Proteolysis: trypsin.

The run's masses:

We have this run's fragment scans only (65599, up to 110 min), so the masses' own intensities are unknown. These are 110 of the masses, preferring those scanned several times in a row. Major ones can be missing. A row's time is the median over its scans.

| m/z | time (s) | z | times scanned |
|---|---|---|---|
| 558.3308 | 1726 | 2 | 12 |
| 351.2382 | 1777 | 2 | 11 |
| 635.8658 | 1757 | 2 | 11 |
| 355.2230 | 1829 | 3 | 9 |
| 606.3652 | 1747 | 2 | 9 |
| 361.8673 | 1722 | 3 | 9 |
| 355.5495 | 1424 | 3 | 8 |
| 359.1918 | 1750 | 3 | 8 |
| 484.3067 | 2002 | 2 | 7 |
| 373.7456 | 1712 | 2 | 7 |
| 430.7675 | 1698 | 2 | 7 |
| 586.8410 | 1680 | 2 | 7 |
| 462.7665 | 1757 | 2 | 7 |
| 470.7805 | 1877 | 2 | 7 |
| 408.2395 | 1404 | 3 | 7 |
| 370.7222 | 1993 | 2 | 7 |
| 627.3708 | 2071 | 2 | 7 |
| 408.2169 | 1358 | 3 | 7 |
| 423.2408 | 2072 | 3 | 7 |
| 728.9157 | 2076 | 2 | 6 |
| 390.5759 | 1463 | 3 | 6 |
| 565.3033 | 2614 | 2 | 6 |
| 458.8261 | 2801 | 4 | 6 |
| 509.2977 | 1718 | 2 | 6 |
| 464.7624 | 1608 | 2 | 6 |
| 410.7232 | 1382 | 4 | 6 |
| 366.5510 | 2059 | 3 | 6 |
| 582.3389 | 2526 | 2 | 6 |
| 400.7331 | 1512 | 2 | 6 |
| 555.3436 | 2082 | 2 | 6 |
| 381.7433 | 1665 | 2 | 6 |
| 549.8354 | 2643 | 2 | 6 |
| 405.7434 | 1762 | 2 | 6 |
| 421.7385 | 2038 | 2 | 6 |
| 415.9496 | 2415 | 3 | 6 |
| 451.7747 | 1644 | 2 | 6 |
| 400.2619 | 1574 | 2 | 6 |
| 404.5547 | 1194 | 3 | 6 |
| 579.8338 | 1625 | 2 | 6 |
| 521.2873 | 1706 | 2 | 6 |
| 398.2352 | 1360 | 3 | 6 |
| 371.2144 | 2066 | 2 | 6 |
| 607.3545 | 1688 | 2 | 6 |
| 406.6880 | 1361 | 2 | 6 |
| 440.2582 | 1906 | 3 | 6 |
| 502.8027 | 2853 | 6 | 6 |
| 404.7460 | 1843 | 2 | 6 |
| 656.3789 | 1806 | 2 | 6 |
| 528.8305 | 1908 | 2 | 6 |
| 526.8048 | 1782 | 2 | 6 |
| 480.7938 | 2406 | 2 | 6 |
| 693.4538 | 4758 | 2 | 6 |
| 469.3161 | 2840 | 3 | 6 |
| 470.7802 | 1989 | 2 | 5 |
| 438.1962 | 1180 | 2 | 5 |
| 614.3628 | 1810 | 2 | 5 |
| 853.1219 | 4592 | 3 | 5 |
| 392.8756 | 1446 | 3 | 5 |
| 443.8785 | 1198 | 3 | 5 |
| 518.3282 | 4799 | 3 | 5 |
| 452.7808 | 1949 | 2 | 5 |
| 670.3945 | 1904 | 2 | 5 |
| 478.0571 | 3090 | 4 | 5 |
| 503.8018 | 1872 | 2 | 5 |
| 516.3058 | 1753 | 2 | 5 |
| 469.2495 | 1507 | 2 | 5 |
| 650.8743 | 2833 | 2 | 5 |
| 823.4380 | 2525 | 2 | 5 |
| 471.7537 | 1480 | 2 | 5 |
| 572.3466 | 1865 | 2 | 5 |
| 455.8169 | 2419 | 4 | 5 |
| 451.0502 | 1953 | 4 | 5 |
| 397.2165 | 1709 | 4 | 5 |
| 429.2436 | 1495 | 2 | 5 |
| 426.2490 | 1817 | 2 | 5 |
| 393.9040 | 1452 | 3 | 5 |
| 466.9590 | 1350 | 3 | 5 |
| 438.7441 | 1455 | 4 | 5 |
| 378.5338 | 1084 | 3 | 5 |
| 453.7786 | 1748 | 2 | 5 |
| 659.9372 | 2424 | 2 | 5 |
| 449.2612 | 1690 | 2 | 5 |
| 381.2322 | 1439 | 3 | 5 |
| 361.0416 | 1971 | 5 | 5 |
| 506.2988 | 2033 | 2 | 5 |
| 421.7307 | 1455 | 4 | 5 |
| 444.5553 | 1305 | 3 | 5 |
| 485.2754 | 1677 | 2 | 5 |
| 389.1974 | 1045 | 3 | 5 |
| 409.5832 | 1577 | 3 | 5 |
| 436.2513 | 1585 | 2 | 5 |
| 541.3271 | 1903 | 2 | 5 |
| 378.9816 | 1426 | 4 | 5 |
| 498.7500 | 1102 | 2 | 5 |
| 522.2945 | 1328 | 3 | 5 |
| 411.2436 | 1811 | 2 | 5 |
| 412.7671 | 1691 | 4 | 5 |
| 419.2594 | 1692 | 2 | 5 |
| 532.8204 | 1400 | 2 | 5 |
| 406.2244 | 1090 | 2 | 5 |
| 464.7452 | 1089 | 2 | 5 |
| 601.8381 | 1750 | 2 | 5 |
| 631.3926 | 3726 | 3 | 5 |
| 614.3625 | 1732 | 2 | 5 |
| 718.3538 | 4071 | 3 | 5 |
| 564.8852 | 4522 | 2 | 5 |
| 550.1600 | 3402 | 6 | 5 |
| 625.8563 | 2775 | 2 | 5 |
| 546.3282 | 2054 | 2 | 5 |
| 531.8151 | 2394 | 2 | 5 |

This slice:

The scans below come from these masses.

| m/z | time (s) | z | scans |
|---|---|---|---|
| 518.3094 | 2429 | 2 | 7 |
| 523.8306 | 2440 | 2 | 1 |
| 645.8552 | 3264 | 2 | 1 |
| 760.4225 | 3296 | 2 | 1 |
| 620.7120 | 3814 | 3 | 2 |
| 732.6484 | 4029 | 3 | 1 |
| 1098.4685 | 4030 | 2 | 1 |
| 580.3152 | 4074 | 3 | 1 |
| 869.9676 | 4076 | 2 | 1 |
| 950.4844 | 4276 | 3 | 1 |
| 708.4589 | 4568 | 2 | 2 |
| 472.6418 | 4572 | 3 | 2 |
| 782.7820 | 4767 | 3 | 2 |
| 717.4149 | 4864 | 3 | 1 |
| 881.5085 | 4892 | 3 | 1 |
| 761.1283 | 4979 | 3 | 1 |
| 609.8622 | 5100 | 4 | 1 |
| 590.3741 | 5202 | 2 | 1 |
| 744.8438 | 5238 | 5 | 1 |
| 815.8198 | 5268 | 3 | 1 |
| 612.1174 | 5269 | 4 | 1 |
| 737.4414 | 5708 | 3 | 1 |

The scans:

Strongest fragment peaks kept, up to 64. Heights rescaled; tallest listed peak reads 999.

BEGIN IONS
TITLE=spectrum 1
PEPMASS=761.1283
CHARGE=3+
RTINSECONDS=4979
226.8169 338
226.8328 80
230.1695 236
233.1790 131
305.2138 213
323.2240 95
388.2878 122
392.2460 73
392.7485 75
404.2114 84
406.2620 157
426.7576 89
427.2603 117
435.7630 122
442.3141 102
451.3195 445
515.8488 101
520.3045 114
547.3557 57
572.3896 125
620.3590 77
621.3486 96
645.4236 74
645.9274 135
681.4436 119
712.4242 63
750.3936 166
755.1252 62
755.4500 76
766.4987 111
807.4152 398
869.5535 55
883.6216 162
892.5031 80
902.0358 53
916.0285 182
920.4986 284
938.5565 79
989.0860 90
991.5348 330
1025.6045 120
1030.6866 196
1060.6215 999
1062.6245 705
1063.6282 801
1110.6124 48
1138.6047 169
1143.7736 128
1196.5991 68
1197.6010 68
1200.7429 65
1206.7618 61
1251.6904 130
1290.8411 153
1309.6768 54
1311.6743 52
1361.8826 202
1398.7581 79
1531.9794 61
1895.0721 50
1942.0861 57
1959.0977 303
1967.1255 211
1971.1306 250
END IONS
Annotated peaks: y_1 451.32; b_5 807.42; b_7 991.53; b_6 920.50; whole tag 305.21; y_6 1361.88; y_3 1030.69; b_11++ 916.03; b_8 1138.60; b_4 750.39; y_2 883.62; b_1 406.26; y_5 1290.84; y_5++ 645.93; b_9 1251.69; y_4 1143.77; y_4++ 572.39; y_6++ 681.44; b_2 520.30; y_8++ 766.50; y_2++ 442.31; y_3++ 515.85; b_3 621.35; a_6 892.50; b_10 1398.76; y_11++ 938.56; p-NH3+++ 755.45; p-H2O+++ 755.13; y_8 1531.98; a_8 1110.61
Call: (+304.21)-TNTEGIAFLFK(+304.21)K(+304.21)
Confidence: 99%

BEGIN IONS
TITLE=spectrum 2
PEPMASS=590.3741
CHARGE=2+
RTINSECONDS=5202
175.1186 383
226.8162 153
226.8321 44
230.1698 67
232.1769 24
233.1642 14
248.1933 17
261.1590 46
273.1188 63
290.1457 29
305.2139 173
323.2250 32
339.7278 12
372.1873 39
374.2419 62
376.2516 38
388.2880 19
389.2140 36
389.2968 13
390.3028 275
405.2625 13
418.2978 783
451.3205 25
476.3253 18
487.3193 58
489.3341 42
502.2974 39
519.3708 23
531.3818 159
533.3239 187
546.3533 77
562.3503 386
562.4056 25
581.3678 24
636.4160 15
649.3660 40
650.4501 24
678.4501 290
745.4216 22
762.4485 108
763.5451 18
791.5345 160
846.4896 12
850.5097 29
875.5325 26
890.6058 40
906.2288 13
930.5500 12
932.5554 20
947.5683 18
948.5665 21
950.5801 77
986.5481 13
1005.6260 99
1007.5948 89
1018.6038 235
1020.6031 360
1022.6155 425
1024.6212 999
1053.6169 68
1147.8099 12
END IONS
Annotated peaks: b_1 418.30; y_1 175.12; b_3 678.45; a_1 390.30; whole tag 305.21; b_4 791.53; b_2 531.38; y_6 762.45; b_6 1005.63; y_2-NH3 273.12; int LFL 374.24; b_5 890.61; y_5 649.37; y_3-NH3 372.19; y_4 502.30; y_3 389.21; y_2 290.15; p-H2O++ 581.37; a_3 650.45; y_6-NH3 745.42
Call: (+304.21)-ILFLVDR
Confidence: 99%

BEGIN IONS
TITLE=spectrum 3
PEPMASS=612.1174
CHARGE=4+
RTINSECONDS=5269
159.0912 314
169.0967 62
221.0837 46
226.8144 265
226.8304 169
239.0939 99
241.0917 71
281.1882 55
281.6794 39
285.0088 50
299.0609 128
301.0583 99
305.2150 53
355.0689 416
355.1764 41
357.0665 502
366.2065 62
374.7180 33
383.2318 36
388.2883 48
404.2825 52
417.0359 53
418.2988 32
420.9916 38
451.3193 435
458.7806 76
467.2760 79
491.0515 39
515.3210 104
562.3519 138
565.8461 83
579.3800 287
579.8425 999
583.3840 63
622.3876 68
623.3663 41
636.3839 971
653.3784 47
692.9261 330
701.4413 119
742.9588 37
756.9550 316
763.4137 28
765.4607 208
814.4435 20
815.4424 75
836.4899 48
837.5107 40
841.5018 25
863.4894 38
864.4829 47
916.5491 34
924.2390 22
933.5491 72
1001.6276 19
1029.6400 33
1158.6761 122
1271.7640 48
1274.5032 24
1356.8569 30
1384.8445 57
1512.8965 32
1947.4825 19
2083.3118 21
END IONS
Annotated peaks: b_7++ 579.84; b_8++ 636.38; y_1 451.32; b_9++ 692.93; b_10++ 756.96; immonium W 159.09; y_2 579.38; y_3 765.46; y_2-NH3 562.35; b_7 1158.68; b_6++ 515.32; y_5++ 467.28; b_5++ 458.78; y_5 933.55; int PA 169.10; b_9 1384.84; whole tag 305.22; y_4 836.49; b_8 1271.76; int PAW 355.18; y_2-NH3++ 281.68; y_3++ 383.23; b_5 916.55; y_3-NH3++ 374.72; b_6 1029.64; b_10 1512.90; a_9 1356.86
Call: (+304.21)-RLNEVIELLQPAWQK(+304.21)
Confidence: 98%

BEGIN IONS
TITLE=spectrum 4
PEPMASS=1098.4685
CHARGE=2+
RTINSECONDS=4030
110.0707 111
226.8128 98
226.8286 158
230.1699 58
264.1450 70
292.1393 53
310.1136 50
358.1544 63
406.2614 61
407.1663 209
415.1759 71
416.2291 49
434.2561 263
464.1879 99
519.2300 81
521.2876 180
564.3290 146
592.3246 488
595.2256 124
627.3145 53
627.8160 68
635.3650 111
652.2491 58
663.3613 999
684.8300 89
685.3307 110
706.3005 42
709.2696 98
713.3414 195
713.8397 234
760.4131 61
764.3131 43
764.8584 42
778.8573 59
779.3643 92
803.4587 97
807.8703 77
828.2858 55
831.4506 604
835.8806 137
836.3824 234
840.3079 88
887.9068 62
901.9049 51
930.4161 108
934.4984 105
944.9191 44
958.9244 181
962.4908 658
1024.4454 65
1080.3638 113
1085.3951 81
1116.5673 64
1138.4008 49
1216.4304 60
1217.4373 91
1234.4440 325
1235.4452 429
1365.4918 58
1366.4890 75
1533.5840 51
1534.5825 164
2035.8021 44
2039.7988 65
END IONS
Annotated peaks: b_4 663.36; b_7 962.49; b_6 831.45; b_3 592.32; y_13 iso1 1235.45; y_13 1234.44; b_1 434.26; b_12++ iso1 713.84; b_15++ iso1 836.38; int PGHD 407.17; b_12++ 713.34; b_2 521.29; a_3 564.33; b_15++ 835.88; int PGHDGM 595.23; y_11 1080.36; immonium H 110.07; a_4 635.37; b_11++ iso1 685.33; a_7 934.50; int PGHDG 464.19; a_6 803.46; b_13++ iso1 779.36; b_11++ 684.83; y_14 iso1 1366.49; b_10++ iso1 627.82; b_9 1116.57; b_5 760.41; a_1 406.26; y_13-H2O 1216.43; b_13++ 778.86; y_14 1365.49; y_9 828.29; b_10++ 627.31; int PGH 292.14; y_16 1533.58; int GHD 310.11
Call: (+304.21)-ESAAPAMPGHDGMGGMGGMM
Confidence: 99%

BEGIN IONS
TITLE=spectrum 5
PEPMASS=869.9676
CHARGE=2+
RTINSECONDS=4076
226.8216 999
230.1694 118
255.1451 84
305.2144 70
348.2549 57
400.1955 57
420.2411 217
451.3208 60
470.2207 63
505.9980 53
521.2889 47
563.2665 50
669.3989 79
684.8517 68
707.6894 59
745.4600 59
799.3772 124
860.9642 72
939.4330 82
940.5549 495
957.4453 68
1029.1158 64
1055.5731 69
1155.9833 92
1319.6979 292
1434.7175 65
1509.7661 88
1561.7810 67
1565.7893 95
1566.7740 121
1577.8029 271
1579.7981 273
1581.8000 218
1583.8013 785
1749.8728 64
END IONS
Annotated peaks: y_9 940.55; y_12 1319.70; b_1 420.24; b_4 799.38; y_2-NH3 255.15; b_6-H2O 939.43; y_6 669.40; p-H2O++ 860.96; whole tag 305.21; y_10 1055.57; b_6 957.45; b_2 521.29
Call: (+304.21)-DTYDASLLQGVPR
Confidence: 99%

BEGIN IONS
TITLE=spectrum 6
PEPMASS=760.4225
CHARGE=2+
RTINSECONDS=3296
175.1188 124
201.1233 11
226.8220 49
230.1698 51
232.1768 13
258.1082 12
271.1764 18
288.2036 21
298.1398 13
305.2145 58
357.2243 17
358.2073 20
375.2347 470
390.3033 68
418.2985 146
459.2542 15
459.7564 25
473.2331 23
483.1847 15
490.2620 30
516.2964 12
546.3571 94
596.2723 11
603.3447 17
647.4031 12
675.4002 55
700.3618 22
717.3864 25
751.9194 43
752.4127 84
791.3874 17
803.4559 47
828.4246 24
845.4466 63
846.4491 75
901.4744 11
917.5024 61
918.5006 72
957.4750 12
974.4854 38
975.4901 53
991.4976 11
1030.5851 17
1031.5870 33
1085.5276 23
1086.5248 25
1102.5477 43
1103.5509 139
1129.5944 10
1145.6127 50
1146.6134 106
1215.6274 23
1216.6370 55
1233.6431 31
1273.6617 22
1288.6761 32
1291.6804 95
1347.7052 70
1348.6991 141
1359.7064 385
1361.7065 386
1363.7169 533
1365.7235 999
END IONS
Annotated peaks: y_3 375.23; b_1 418.30; y_1 175.12; b_2 546.36; a_1 390.30; y_7 845.45; b_5 917.50; whole tag 305.21; b_3 675.40; b_7 1145.61; b_4 803.46; y_9 1102.55; y_8 974.49; y_4 490.26; y_6 717.39; y_9-NH3 iso1 1086.52; y_7-NH3 828.42; y_4-NH3 473.23; y_9-NH3 1085.53; b_8-NH3 1215.63; y_6-NH3 700.36; y_2 288.20; y_3-NH3 358.21; y_2-NH3 271.18; y_5 603.34; y_3-H2O 357.22; b_6 1030.59; a_3 647.40
Call: (+304.21)-LQEQNIDSLR
Confidence: 99%

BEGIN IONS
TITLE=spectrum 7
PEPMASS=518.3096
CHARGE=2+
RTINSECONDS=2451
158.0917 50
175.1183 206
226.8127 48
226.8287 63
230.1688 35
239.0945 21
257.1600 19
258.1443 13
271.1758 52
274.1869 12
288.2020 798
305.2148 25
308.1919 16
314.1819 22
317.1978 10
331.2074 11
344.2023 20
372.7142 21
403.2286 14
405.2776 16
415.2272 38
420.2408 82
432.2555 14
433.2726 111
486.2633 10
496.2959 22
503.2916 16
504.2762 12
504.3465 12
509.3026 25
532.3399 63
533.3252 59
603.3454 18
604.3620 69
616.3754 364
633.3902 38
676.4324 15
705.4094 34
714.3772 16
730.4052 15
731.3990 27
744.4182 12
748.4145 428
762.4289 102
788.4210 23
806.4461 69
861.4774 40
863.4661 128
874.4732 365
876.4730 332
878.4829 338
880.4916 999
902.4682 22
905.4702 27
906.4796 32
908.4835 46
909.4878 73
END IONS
Annotated peaks: y_6 616.38; y_1 175.12; b_5 762.43; b_1 420.24; b_3 604.36; b_2 533.33; y_1-NH3 158.09; y_4-NH3 415.23; b_4 705.41; p-H2O++ 509.30; whole tag 305.21; y_3-NH3 314.18; y_2-NH3 257.16; y_5 503.29; y_4 432.26; int TGV 258.14; b_5-H2O 744.42; y_2 274.19; y_3 331.21; y_5-NH3 486.26
Call: (+304.21)-DIATGVR
Confidence: 99%

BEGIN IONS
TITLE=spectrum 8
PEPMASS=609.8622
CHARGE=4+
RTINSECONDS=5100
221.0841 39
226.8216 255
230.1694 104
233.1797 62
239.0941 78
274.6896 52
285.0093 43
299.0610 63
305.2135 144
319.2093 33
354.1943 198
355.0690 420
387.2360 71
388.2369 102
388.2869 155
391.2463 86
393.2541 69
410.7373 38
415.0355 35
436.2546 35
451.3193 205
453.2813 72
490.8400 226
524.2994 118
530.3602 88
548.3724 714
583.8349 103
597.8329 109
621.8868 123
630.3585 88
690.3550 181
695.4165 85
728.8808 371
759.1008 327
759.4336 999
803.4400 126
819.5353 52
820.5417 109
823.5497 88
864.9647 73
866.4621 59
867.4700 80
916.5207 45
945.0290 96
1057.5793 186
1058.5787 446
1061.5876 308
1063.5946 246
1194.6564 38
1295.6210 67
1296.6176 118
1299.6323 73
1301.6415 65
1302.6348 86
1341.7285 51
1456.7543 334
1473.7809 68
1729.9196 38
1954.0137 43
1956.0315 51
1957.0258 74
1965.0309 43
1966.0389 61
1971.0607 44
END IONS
Annotated peaks: y_2 548.37; b_9++ 728.88; b_9 1456.75; y_3++ 490.84; y_1 451.32; b_3++ 354.19; b_3-NH3 690.36; whole tag 305.21; b_4-NH3 803.44; y_5++ 621.89; b_6++ 524.30; b_7++ 597.83; b_10++ 945.03; y_2-H2O 530.36; b_10+++ 630.36; y_6++ 695.42; y_2++ 274.69; b_8 1341.73; b_5-NH3 916.52; b_7 1194.66; b_4++ 410.74; b_1 436.25
Call: (+304.21)-MRDLLNFFDK(+304.21)PK(+304.21)
Confidence: 99%

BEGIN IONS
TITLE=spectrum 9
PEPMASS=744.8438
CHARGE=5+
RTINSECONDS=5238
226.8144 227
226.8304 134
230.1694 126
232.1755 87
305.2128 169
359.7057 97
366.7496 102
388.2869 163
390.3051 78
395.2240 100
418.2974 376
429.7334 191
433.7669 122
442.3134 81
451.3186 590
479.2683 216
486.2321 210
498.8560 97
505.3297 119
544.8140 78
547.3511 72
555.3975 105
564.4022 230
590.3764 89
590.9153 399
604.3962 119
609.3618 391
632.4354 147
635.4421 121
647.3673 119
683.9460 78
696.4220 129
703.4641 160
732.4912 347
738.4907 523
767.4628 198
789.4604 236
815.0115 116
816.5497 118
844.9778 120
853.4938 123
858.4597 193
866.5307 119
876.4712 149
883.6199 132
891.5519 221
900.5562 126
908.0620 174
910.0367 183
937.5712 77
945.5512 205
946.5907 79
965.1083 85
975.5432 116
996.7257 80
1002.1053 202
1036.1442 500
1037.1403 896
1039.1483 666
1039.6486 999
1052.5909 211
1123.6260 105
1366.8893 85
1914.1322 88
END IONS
Annotated peaks: b_14++ 1039.65; y_1 451.32; b_8++ 738.49; y_8++ 609.36; b_1 418.30; y_4 732.49; y_2 564.40; int PPYQ 486.23; whole tag 305.21; b_4 703.46; y_3 635.44; b_5 816.55; y_4++ 366.75; b_3 590.38; b_12++ 946.59; a_1 390.31
Call: (+304.21)-LATILLNK(+304.21)PVGYVSAQPEPPYQPAIK(+304.21)
Confidence: 90%
Probably mixed in: (+304.21)-ISVYVADALLK(+304.21)K(+304.21)/3 at m/z 744.81, with b_2 505.33; b_3 604.40; b_4 767.46; b_5 866.53; y_2 883.62; b_6 937.57; b_7 1052.59; b_8 1123.63; y_7 1366.89

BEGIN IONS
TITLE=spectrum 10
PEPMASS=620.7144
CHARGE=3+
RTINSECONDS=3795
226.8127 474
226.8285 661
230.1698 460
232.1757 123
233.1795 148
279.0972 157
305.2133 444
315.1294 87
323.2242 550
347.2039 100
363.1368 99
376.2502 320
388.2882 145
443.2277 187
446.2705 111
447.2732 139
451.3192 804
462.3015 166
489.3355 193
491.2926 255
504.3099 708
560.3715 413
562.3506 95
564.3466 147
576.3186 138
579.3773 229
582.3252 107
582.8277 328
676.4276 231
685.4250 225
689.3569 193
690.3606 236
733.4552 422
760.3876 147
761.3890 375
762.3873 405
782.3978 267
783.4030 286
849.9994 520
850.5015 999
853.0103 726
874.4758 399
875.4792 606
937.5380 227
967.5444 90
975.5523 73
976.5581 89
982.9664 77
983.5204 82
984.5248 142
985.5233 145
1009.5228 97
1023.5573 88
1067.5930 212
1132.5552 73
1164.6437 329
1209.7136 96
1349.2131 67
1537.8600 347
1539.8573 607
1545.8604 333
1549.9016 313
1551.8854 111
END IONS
Annotated peaks: y_1 451.32; whole tag 305.21; y_4 733.46; b_1 491.29; y_3 676.43; y_2 579.38; y_6 937.54; y_7++ 685.43; b_2++ 462.30; b_4++ 564.35; y_2-NH3 562.35
Call: (+304.21)-WK(+304.21)GFGPQK(+304.21)
Confidence: 95%

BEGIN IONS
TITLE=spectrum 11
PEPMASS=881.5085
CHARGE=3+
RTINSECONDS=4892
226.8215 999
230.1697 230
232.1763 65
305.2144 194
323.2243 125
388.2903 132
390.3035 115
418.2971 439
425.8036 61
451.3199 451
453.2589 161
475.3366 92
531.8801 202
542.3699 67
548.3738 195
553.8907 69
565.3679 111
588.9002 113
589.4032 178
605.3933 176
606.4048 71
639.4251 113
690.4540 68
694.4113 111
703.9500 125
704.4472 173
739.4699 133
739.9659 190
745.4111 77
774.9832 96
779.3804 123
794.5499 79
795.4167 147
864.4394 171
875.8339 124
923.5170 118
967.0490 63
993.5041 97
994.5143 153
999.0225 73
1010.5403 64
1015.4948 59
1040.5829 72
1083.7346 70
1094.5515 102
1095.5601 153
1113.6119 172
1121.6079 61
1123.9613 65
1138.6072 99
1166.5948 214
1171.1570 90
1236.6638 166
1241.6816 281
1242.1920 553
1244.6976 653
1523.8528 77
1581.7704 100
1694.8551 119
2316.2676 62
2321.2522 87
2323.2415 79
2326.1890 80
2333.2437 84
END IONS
Annotated peaks: b_1 418.30; b_4++ 531.88; whole tag 305.21; b_8++ iso1 739.97; b_7++ iso1 704.45; b_8++ 739.47; b_7++ 703.95; p-NH3+++ 875.83; y_6 779.38; a_1 390.30; b_5++ 588.90; b_6++ 639.43; y_9 1094.55; y_8 993.50; b_9++ 774.98; b_3++ 475.34; b_2++ 425.80
Call: (+304.21)-LK(+304.21)VLNTEAATLTSQFNQR
Confidence: 99%

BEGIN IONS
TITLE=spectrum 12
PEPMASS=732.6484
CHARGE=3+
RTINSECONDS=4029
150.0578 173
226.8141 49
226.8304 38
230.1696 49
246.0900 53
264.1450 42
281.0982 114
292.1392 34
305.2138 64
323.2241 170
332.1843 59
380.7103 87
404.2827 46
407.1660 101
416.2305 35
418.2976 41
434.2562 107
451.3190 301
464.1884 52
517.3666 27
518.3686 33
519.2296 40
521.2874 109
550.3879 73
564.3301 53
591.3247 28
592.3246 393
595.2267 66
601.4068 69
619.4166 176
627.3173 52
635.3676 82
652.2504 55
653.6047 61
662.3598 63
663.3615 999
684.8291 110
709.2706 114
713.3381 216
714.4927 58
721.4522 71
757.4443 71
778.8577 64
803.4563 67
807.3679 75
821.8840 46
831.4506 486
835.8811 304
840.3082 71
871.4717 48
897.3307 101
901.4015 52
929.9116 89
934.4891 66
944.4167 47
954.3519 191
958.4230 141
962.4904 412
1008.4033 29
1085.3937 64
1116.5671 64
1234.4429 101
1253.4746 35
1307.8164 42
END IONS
Same neutral mass as scan 4, at another charge and at about the same time. Shared peaks include that scan's b_7, b_9, b_10++, b_11++, b_12++, b_13++, b_15++ and y_13.
Annotated peaks: b_4 663.36; b_6 831.45; b_7 962.49; b_3 592.32; b_15++ 835.88; b_12++ 713.34; y_1 150.06; b_18++ 958.42; y_2 281.10; b_11++ 684.83; b_2 521.29; b_1 434.26; y_13 1234.44; int PGHD 407.17; b_17++ 929.91; a_4 635.37; b_14++ 807.37; a_6 803.46; int PGHDGM 595.23; whole tag 305.21; b_9 1116.57; b_13++ 778.86; int GMG 246.09; a_3 564.33; b_16++ 901.40; int PGHDG 464.19; b_10++ 627.32; int PGH 292.14
Call: (+304.21)-ESAAPAMPGHDGMGGMGGMM
Confidence: 99%

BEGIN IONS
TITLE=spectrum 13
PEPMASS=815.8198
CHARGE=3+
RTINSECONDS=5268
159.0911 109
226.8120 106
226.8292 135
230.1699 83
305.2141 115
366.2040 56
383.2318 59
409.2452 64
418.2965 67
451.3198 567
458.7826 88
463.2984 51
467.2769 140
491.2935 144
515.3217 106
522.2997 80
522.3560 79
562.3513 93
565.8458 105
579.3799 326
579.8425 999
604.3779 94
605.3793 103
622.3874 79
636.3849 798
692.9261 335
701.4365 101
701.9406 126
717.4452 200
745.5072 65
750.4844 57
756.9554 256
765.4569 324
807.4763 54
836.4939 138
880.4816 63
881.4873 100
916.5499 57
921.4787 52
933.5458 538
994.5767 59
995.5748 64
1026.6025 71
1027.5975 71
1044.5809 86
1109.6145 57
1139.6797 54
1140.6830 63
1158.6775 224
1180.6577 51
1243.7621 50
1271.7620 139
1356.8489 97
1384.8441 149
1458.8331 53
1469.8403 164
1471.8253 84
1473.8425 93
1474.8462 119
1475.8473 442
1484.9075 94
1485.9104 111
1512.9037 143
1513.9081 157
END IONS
Same neutral mass as scan 3, at another charge and at about the same time. Shared peaks include scan 3's b_10++, y_1, y_2, y_3, y_3++, y_4, y_5 and y_5++.
Annotated peaks: b_7++ 579.84; b_8++ 636.38; y_1 451.32; y_5 933.55; b_9++ 692.93; y_2 579.38; y_3 765.46; b_10++ 756.96; b_7 1158.68; b_10 iso1 1513.91; b_9 1384.84; b_10 1512.90; y_5++ 467.28; b_8 1271.76; y_4 836.49; whole tag 305.21; a_10 iso1 1485.91; immonium W 159.09; b_6++ 515.32; a_9 1356.85; a_10 1484.91; y_2-NH3 562.35; b_5++ 458.78; y_6-NH3 1044.58; b_4++ 409.25; y_3++ 383.23; b_5 916.55; a_8 1243.76
Call: (+304.21)-RLNEVIELLQPAWQK(+304.21)
Confidence: 99%

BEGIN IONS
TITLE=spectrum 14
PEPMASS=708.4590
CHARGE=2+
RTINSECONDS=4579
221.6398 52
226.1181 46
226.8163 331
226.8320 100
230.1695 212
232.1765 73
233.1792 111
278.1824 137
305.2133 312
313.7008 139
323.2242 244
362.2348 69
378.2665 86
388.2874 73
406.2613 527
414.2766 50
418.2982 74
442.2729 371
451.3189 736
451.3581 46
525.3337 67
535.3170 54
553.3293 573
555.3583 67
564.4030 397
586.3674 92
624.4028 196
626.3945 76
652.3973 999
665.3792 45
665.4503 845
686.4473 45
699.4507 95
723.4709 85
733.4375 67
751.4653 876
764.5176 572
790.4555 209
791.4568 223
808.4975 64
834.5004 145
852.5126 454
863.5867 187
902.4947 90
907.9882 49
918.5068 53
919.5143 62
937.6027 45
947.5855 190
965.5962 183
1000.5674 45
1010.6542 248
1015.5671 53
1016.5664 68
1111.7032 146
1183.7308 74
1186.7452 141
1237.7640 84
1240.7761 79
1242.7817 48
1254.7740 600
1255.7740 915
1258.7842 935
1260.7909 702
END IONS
Annotated peaks: b_3 652.40; b_4 751.47; y_3 665.45; y_1 451.32; b_2 553.33; y_4 764.52; b_1 406.26; b_5 852.51; y_2 564.40; whole tag 305.21; y_6 1010.65; a_3 624.40; b_6-H2O 947.59; y_5 863.59; b_6 965.60; b_5-H2O 834.50; p-H2O++ 699.45; a_1 378.27; a_4 723.47; a_2 525.33; b_2-H2O 535.32; a_6 937.60
Call: (+304.21)-TFVVTLK(+304.21)
Confidence: 99%

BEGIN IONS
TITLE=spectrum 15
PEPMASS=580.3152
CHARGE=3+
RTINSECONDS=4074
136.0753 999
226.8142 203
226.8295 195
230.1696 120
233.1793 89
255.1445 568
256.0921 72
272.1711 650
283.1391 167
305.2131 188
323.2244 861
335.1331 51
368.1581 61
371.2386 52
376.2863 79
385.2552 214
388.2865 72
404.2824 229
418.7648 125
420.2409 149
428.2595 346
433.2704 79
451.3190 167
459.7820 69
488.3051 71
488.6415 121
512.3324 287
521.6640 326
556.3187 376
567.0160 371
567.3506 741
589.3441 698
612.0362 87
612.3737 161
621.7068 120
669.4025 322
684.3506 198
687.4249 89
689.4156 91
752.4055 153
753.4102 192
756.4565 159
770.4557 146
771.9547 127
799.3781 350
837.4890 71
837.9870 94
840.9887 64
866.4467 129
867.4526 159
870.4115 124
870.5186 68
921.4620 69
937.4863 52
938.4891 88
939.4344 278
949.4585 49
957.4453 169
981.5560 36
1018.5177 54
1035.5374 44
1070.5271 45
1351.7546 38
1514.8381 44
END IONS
Same neutral mass as scan 5, in a different charge state and at about the same time. Shared peaks include scan 5's b_1, b_4, b_6 and y_6.
Annotated peaks: immonium Y 136.08; y_2 272.17; y_2-NH3 255.14; y_5 556.32; b_4 799.38; y_4 428.26; y_6 669.40; b_6-H2O 939.43; b_3 684.35; whole tag 305.21; b_6 957.45; b_1 420.24; b_5 870.41; y_3 371.24; b_7 1070.53
Call: (+304.21)-DTYDASLLQGVPR
Confidence: 99%

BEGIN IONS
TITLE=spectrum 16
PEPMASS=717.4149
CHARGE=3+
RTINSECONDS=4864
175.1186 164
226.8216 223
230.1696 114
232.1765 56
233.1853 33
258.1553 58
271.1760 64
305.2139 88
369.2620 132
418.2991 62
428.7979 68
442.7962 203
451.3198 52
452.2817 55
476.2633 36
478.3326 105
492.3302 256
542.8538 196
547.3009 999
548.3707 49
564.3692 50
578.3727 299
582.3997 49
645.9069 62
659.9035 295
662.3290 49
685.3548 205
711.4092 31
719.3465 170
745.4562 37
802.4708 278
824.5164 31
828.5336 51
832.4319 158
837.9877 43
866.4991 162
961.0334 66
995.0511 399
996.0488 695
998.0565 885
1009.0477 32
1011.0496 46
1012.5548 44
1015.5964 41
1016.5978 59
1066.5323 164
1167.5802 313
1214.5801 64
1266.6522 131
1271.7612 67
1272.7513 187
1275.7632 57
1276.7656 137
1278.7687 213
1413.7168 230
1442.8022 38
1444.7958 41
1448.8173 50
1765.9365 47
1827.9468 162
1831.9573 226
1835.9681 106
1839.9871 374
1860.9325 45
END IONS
Annotated peaks: y_5 547.30; y_11 1167.58; b_5++ 578.37; b_6++ 659.90; b_9++ 802.47; b_3++ 492.33; y_13 1413.72; b_2++ 442.80; b_4++ 542.85; y_7 719.35; y_1 175.12; y_10 1066.53; b_11++ 866.50; y_8 832.43; b_1++ 369.26; y_12 1266.65; whole tag 305.21; y_2-NH3 271.18; y_6 662.33; b_10++ 837.99; y_4 476.26; p-H2O+++ 711.41
Call: (+304.21)-K(+304.21)FVTAYLGDAGMLR
Confidence: 99%

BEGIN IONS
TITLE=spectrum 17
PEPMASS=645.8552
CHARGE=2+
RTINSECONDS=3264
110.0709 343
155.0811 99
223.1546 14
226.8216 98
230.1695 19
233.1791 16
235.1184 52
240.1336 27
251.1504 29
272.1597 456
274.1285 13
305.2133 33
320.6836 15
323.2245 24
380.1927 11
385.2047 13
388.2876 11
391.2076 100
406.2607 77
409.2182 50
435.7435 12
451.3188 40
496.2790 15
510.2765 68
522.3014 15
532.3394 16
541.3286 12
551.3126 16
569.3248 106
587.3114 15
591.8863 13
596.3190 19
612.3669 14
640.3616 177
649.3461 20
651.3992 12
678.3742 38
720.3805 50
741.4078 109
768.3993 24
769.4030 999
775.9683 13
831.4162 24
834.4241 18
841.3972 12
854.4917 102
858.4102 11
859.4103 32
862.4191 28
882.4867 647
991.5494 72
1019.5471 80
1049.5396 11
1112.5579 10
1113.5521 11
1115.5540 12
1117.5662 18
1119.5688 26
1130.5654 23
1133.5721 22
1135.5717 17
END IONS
Annotated peaks: b_4 769.40; b_5 882.49; y_3 272.16; immonium H 110.07; b_3 640.36; a_4 741.41; b_2 569.32; a_5 854.49; y_4-H2O 391.21; int PG 155.08; b_6 1019.55; b_1 406.26; a_6 991.55; b_6++ 510.28; int HP 235.12; y_4 409.22; whole tag 305.21; int IH 251.15; b_2-H2O 551.31; y_5 522.30; b_8++ 587.31; int IH-CO 223.15; a_3 612.37; a_2 541.33; int EIH 380.19
Call: (+304.21)-TYAEIHPGV
Confidence: 99%

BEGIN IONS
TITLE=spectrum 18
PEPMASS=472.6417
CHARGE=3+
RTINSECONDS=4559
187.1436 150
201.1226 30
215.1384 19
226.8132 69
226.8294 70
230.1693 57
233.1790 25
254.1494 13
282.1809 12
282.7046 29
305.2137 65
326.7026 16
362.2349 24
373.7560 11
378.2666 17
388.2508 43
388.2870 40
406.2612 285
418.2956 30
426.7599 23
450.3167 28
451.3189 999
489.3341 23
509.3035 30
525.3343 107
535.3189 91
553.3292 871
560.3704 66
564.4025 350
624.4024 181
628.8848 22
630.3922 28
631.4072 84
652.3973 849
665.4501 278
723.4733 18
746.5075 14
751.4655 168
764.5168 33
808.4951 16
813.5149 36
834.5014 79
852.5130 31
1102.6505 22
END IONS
The same neutral mass as scan 14, in a different charge state and at about the same time. Recurring here: that scan's b_2, b_3, b_4, b_5, y_1, y_2, y_3 and y_4.
Annotated peaks: y_1 451.32; b_2 553.33; b_3 652.40; y_2 564.40; b_1 406.26; y_3 665.45; a_3 624.40; b_4 751.47; int TL-CO 187.14; a_2 525.33; b_2-H2O 535.32; b_5-H2O 834.50; whole tag 305.21; y_4 764.52; b_5 852.51; int VT 201.12; y_2++ 282.70; int TL 215.14; a_4 723.47; a_1 378.27; y_4-H2O 746.51; y_4-H2O++ 373.76
Call: (+304.21)-TFVVTLK(+304.21)
Confidence: 99%

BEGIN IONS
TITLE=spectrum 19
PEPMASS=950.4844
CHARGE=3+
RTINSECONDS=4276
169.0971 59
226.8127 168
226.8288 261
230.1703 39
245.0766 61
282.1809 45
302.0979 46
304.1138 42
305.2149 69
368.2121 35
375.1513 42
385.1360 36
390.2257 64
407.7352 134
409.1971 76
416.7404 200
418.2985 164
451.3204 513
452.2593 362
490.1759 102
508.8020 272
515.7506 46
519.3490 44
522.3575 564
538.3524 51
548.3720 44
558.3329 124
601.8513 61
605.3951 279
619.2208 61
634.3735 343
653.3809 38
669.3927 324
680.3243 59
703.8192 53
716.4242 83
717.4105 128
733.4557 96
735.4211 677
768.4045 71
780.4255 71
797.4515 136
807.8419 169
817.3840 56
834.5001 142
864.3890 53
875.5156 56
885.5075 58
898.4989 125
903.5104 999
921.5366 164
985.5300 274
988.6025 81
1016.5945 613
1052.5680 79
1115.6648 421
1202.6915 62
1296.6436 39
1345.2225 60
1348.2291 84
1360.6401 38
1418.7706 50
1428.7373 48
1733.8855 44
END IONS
Annotated peaks: b_6 903.51; b_4 735.42; b_7 1016.59; y_2 522.36; y_1 451.32; b_8 1115.66; b_3 634.37; y_3 669.39; y_3-CH4SO 605.40; y_6 985.53; y_6-CH4SO 921.54; b_1 418.30; y_5-CH4SO 834.50; y_4 797.45; b_4-H2O 717.41; y_5 898.50; y_4-CH4SO 733.46; a_7 988.60; y_7-CH4SO 1052.57; y_4-NH3 780.43; whole tag 305.21; b_9 1202.69; int DE 245.08; int PA 169.10; b_6-H2O 885.51; a_6 875.52; b_11 1418.77; int DAD 302.10; int PAI 282.18; b_14 1733.89; b_2 519.35; int STD 304.11; int STDA 375.15; y_9-CH4SO 1296.64; y_9 1360.64
Call: (+304.21)-LTDTPAIVSTDADEMSTQM(+15.99)AK(+304.21)
Confidence: 99%

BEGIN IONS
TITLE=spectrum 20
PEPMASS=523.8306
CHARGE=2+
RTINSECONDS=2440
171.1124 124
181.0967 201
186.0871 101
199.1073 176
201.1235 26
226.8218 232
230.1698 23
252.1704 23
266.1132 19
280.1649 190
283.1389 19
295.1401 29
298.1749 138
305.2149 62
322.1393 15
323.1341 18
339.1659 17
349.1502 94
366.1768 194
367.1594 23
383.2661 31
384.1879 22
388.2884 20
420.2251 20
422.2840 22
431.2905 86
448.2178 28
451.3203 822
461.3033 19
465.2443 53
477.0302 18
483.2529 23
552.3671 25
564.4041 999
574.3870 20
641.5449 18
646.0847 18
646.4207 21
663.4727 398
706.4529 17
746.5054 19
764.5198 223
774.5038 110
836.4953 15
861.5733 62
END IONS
Annotated peaks: y_2 564.40; y_1 451.32; y_3 663.47; y_4 764.52; int PT-H2O 181.10; b_4-H2O 366.18; int PTV-H2O 280.16; int PT 199.11; int PTV 298.17; int PT-CO 171.11; b_2 186.09; y_5++ 431.29; y_5 861.57; whole tag 305.21; b_5-H2O 465.24; int TV 201.12; b_5 483.25; b_4-NH3 367.16; b_4 384.19; y_5-H2O++ 422.28; y_4-H2O 746.51; b_3-NH3 266.11; b_3 283.14
Call: ANPTVIK(+304.21)
Confidence: 98%

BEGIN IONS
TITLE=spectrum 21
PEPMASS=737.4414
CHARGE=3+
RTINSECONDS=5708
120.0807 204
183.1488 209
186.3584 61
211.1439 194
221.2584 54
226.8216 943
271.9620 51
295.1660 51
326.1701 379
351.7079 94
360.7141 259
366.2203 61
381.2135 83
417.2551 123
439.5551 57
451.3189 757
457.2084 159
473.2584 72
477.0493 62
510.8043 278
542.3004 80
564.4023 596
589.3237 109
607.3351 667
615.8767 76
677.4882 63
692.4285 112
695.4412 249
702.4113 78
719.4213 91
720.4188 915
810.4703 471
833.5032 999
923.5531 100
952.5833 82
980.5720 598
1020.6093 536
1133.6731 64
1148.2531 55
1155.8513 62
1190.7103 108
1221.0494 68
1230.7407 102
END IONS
Annotated peaks: b_5 833.50; b_4 720.42; y_1 451.32; b_3 607.34; b_6 980.57; y_2 564.40; y_6 1020.61; y_4 810.47; int PLD 326.17; y_6++ 510.80; y_3 695.44; int PL-CO 183.15; immonium F 120.08; int PL 211.14; int PLDM 457.21; a_4 692.43; b_3-H2O 589.32; b_8 1190.71; y_8 1230.74; y_5 923.55; b_4-H2O 702.41; y_8++ 615.88
Call: (+304.21)-SNTILFPLPLDMIK(+304.21)
Confidence: 99%

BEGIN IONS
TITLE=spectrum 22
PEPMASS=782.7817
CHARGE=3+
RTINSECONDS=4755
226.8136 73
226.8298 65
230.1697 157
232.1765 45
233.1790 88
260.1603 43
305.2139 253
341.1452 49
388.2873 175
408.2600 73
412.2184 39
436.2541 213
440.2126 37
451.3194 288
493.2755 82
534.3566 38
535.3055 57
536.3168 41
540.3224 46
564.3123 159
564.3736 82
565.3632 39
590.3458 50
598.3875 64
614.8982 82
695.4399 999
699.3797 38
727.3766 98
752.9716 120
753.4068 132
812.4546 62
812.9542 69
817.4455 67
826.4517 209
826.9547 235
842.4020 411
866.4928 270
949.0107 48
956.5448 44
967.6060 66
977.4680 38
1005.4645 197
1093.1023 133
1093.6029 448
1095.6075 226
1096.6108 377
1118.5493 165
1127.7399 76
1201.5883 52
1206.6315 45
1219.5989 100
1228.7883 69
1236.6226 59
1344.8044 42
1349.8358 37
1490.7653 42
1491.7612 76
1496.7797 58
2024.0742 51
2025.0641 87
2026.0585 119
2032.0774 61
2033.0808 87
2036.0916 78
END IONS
Annotated peaks: y_3 695.44; b_5 842.40; y_1 451.32; whole tag 305.21; b_9++ iso1 826.95; b_1 436.25; b_9++ 826.45; b_6 1005.46; b_7 1118.55; b_3 564.31; y_7++ 752.97; b_8 1219.60; b_4 727.38; y_5++ 614.90; y_4++ 564.37; b_2 493.28; y_4 1127.74; a_1 408.26; y_5 1228.79; b_9-H2O++ 817.45; y_2 598.39; b_8-H2O 1201.59; a_3 536.32; int TK(+304.21) 534.36; a_4 699.38; a_6 977.47
Call: (+304.21)-MGAYDYLTK(+304.21)PFK(+304.21)
Confidence: 99%

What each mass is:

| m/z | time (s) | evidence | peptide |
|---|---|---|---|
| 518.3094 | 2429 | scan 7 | (+304.21)-DIATGVR |
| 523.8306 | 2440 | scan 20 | ANPTVIK(+304.21) |
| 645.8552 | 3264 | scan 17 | (+304.21)-TYAEIHPGV |
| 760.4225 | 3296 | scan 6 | (+304.21)-LQEQNIDSLR |
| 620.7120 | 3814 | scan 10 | (+304.21)-WK(+304.21)GFGPQK(+304.21) |
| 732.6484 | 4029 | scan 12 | (+304.21)-ESAAPAMPGHDGMGGMGGMM |
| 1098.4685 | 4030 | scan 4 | (+304.21)-ESAAPAMPGHDGMGGMGGMM |
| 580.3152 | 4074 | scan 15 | (+304.21)-DTYDASLLQGVPR |
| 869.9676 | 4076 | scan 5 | (+304.21)-DTYDASLLQGVPR |
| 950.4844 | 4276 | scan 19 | (+304.21)-LTDTPAIVSTDADEMSTQM(+15.99)AK(+304.21) |
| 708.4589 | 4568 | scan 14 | (+304.21)-TFVVTLK(+304.21) |
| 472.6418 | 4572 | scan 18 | (+304.21)-TFVVTLK(+304.21) |
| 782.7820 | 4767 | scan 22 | (+304.21)-MGAYDYLTK(+304.21)PFK(+304.21) |
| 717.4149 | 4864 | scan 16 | (+304.21)-K(+304.21)FVTAYLGDAGMLR |
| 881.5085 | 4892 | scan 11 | (+304.21)-LK(+304.21)VLNTEAATLTSQFNQR |
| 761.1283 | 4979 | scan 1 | (+304.21)-TNTEGIAFLFK(+304.21)K(+304.21) |
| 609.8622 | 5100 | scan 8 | (+304.21)-MRDLLNFFDK(+304.21)PK(+304.21) |
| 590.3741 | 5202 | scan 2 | (+304.21)-ILFLVDR |
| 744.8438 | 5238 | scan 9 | (+304.21)-LATILLNK(+304.21)PVGYVSAQPEPPYQPAIK(+304.21) |
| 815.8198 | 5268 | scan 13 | (+304.21)-RLNEVIELLQPAWQK(+304.21) |
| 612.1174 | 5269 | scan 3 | (+304.21)-RLNEVIELLQPAWQK(+304.21) |
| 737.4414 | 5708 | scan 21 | (+304.21)-SNTILFPLPLDMIK(+304.21) |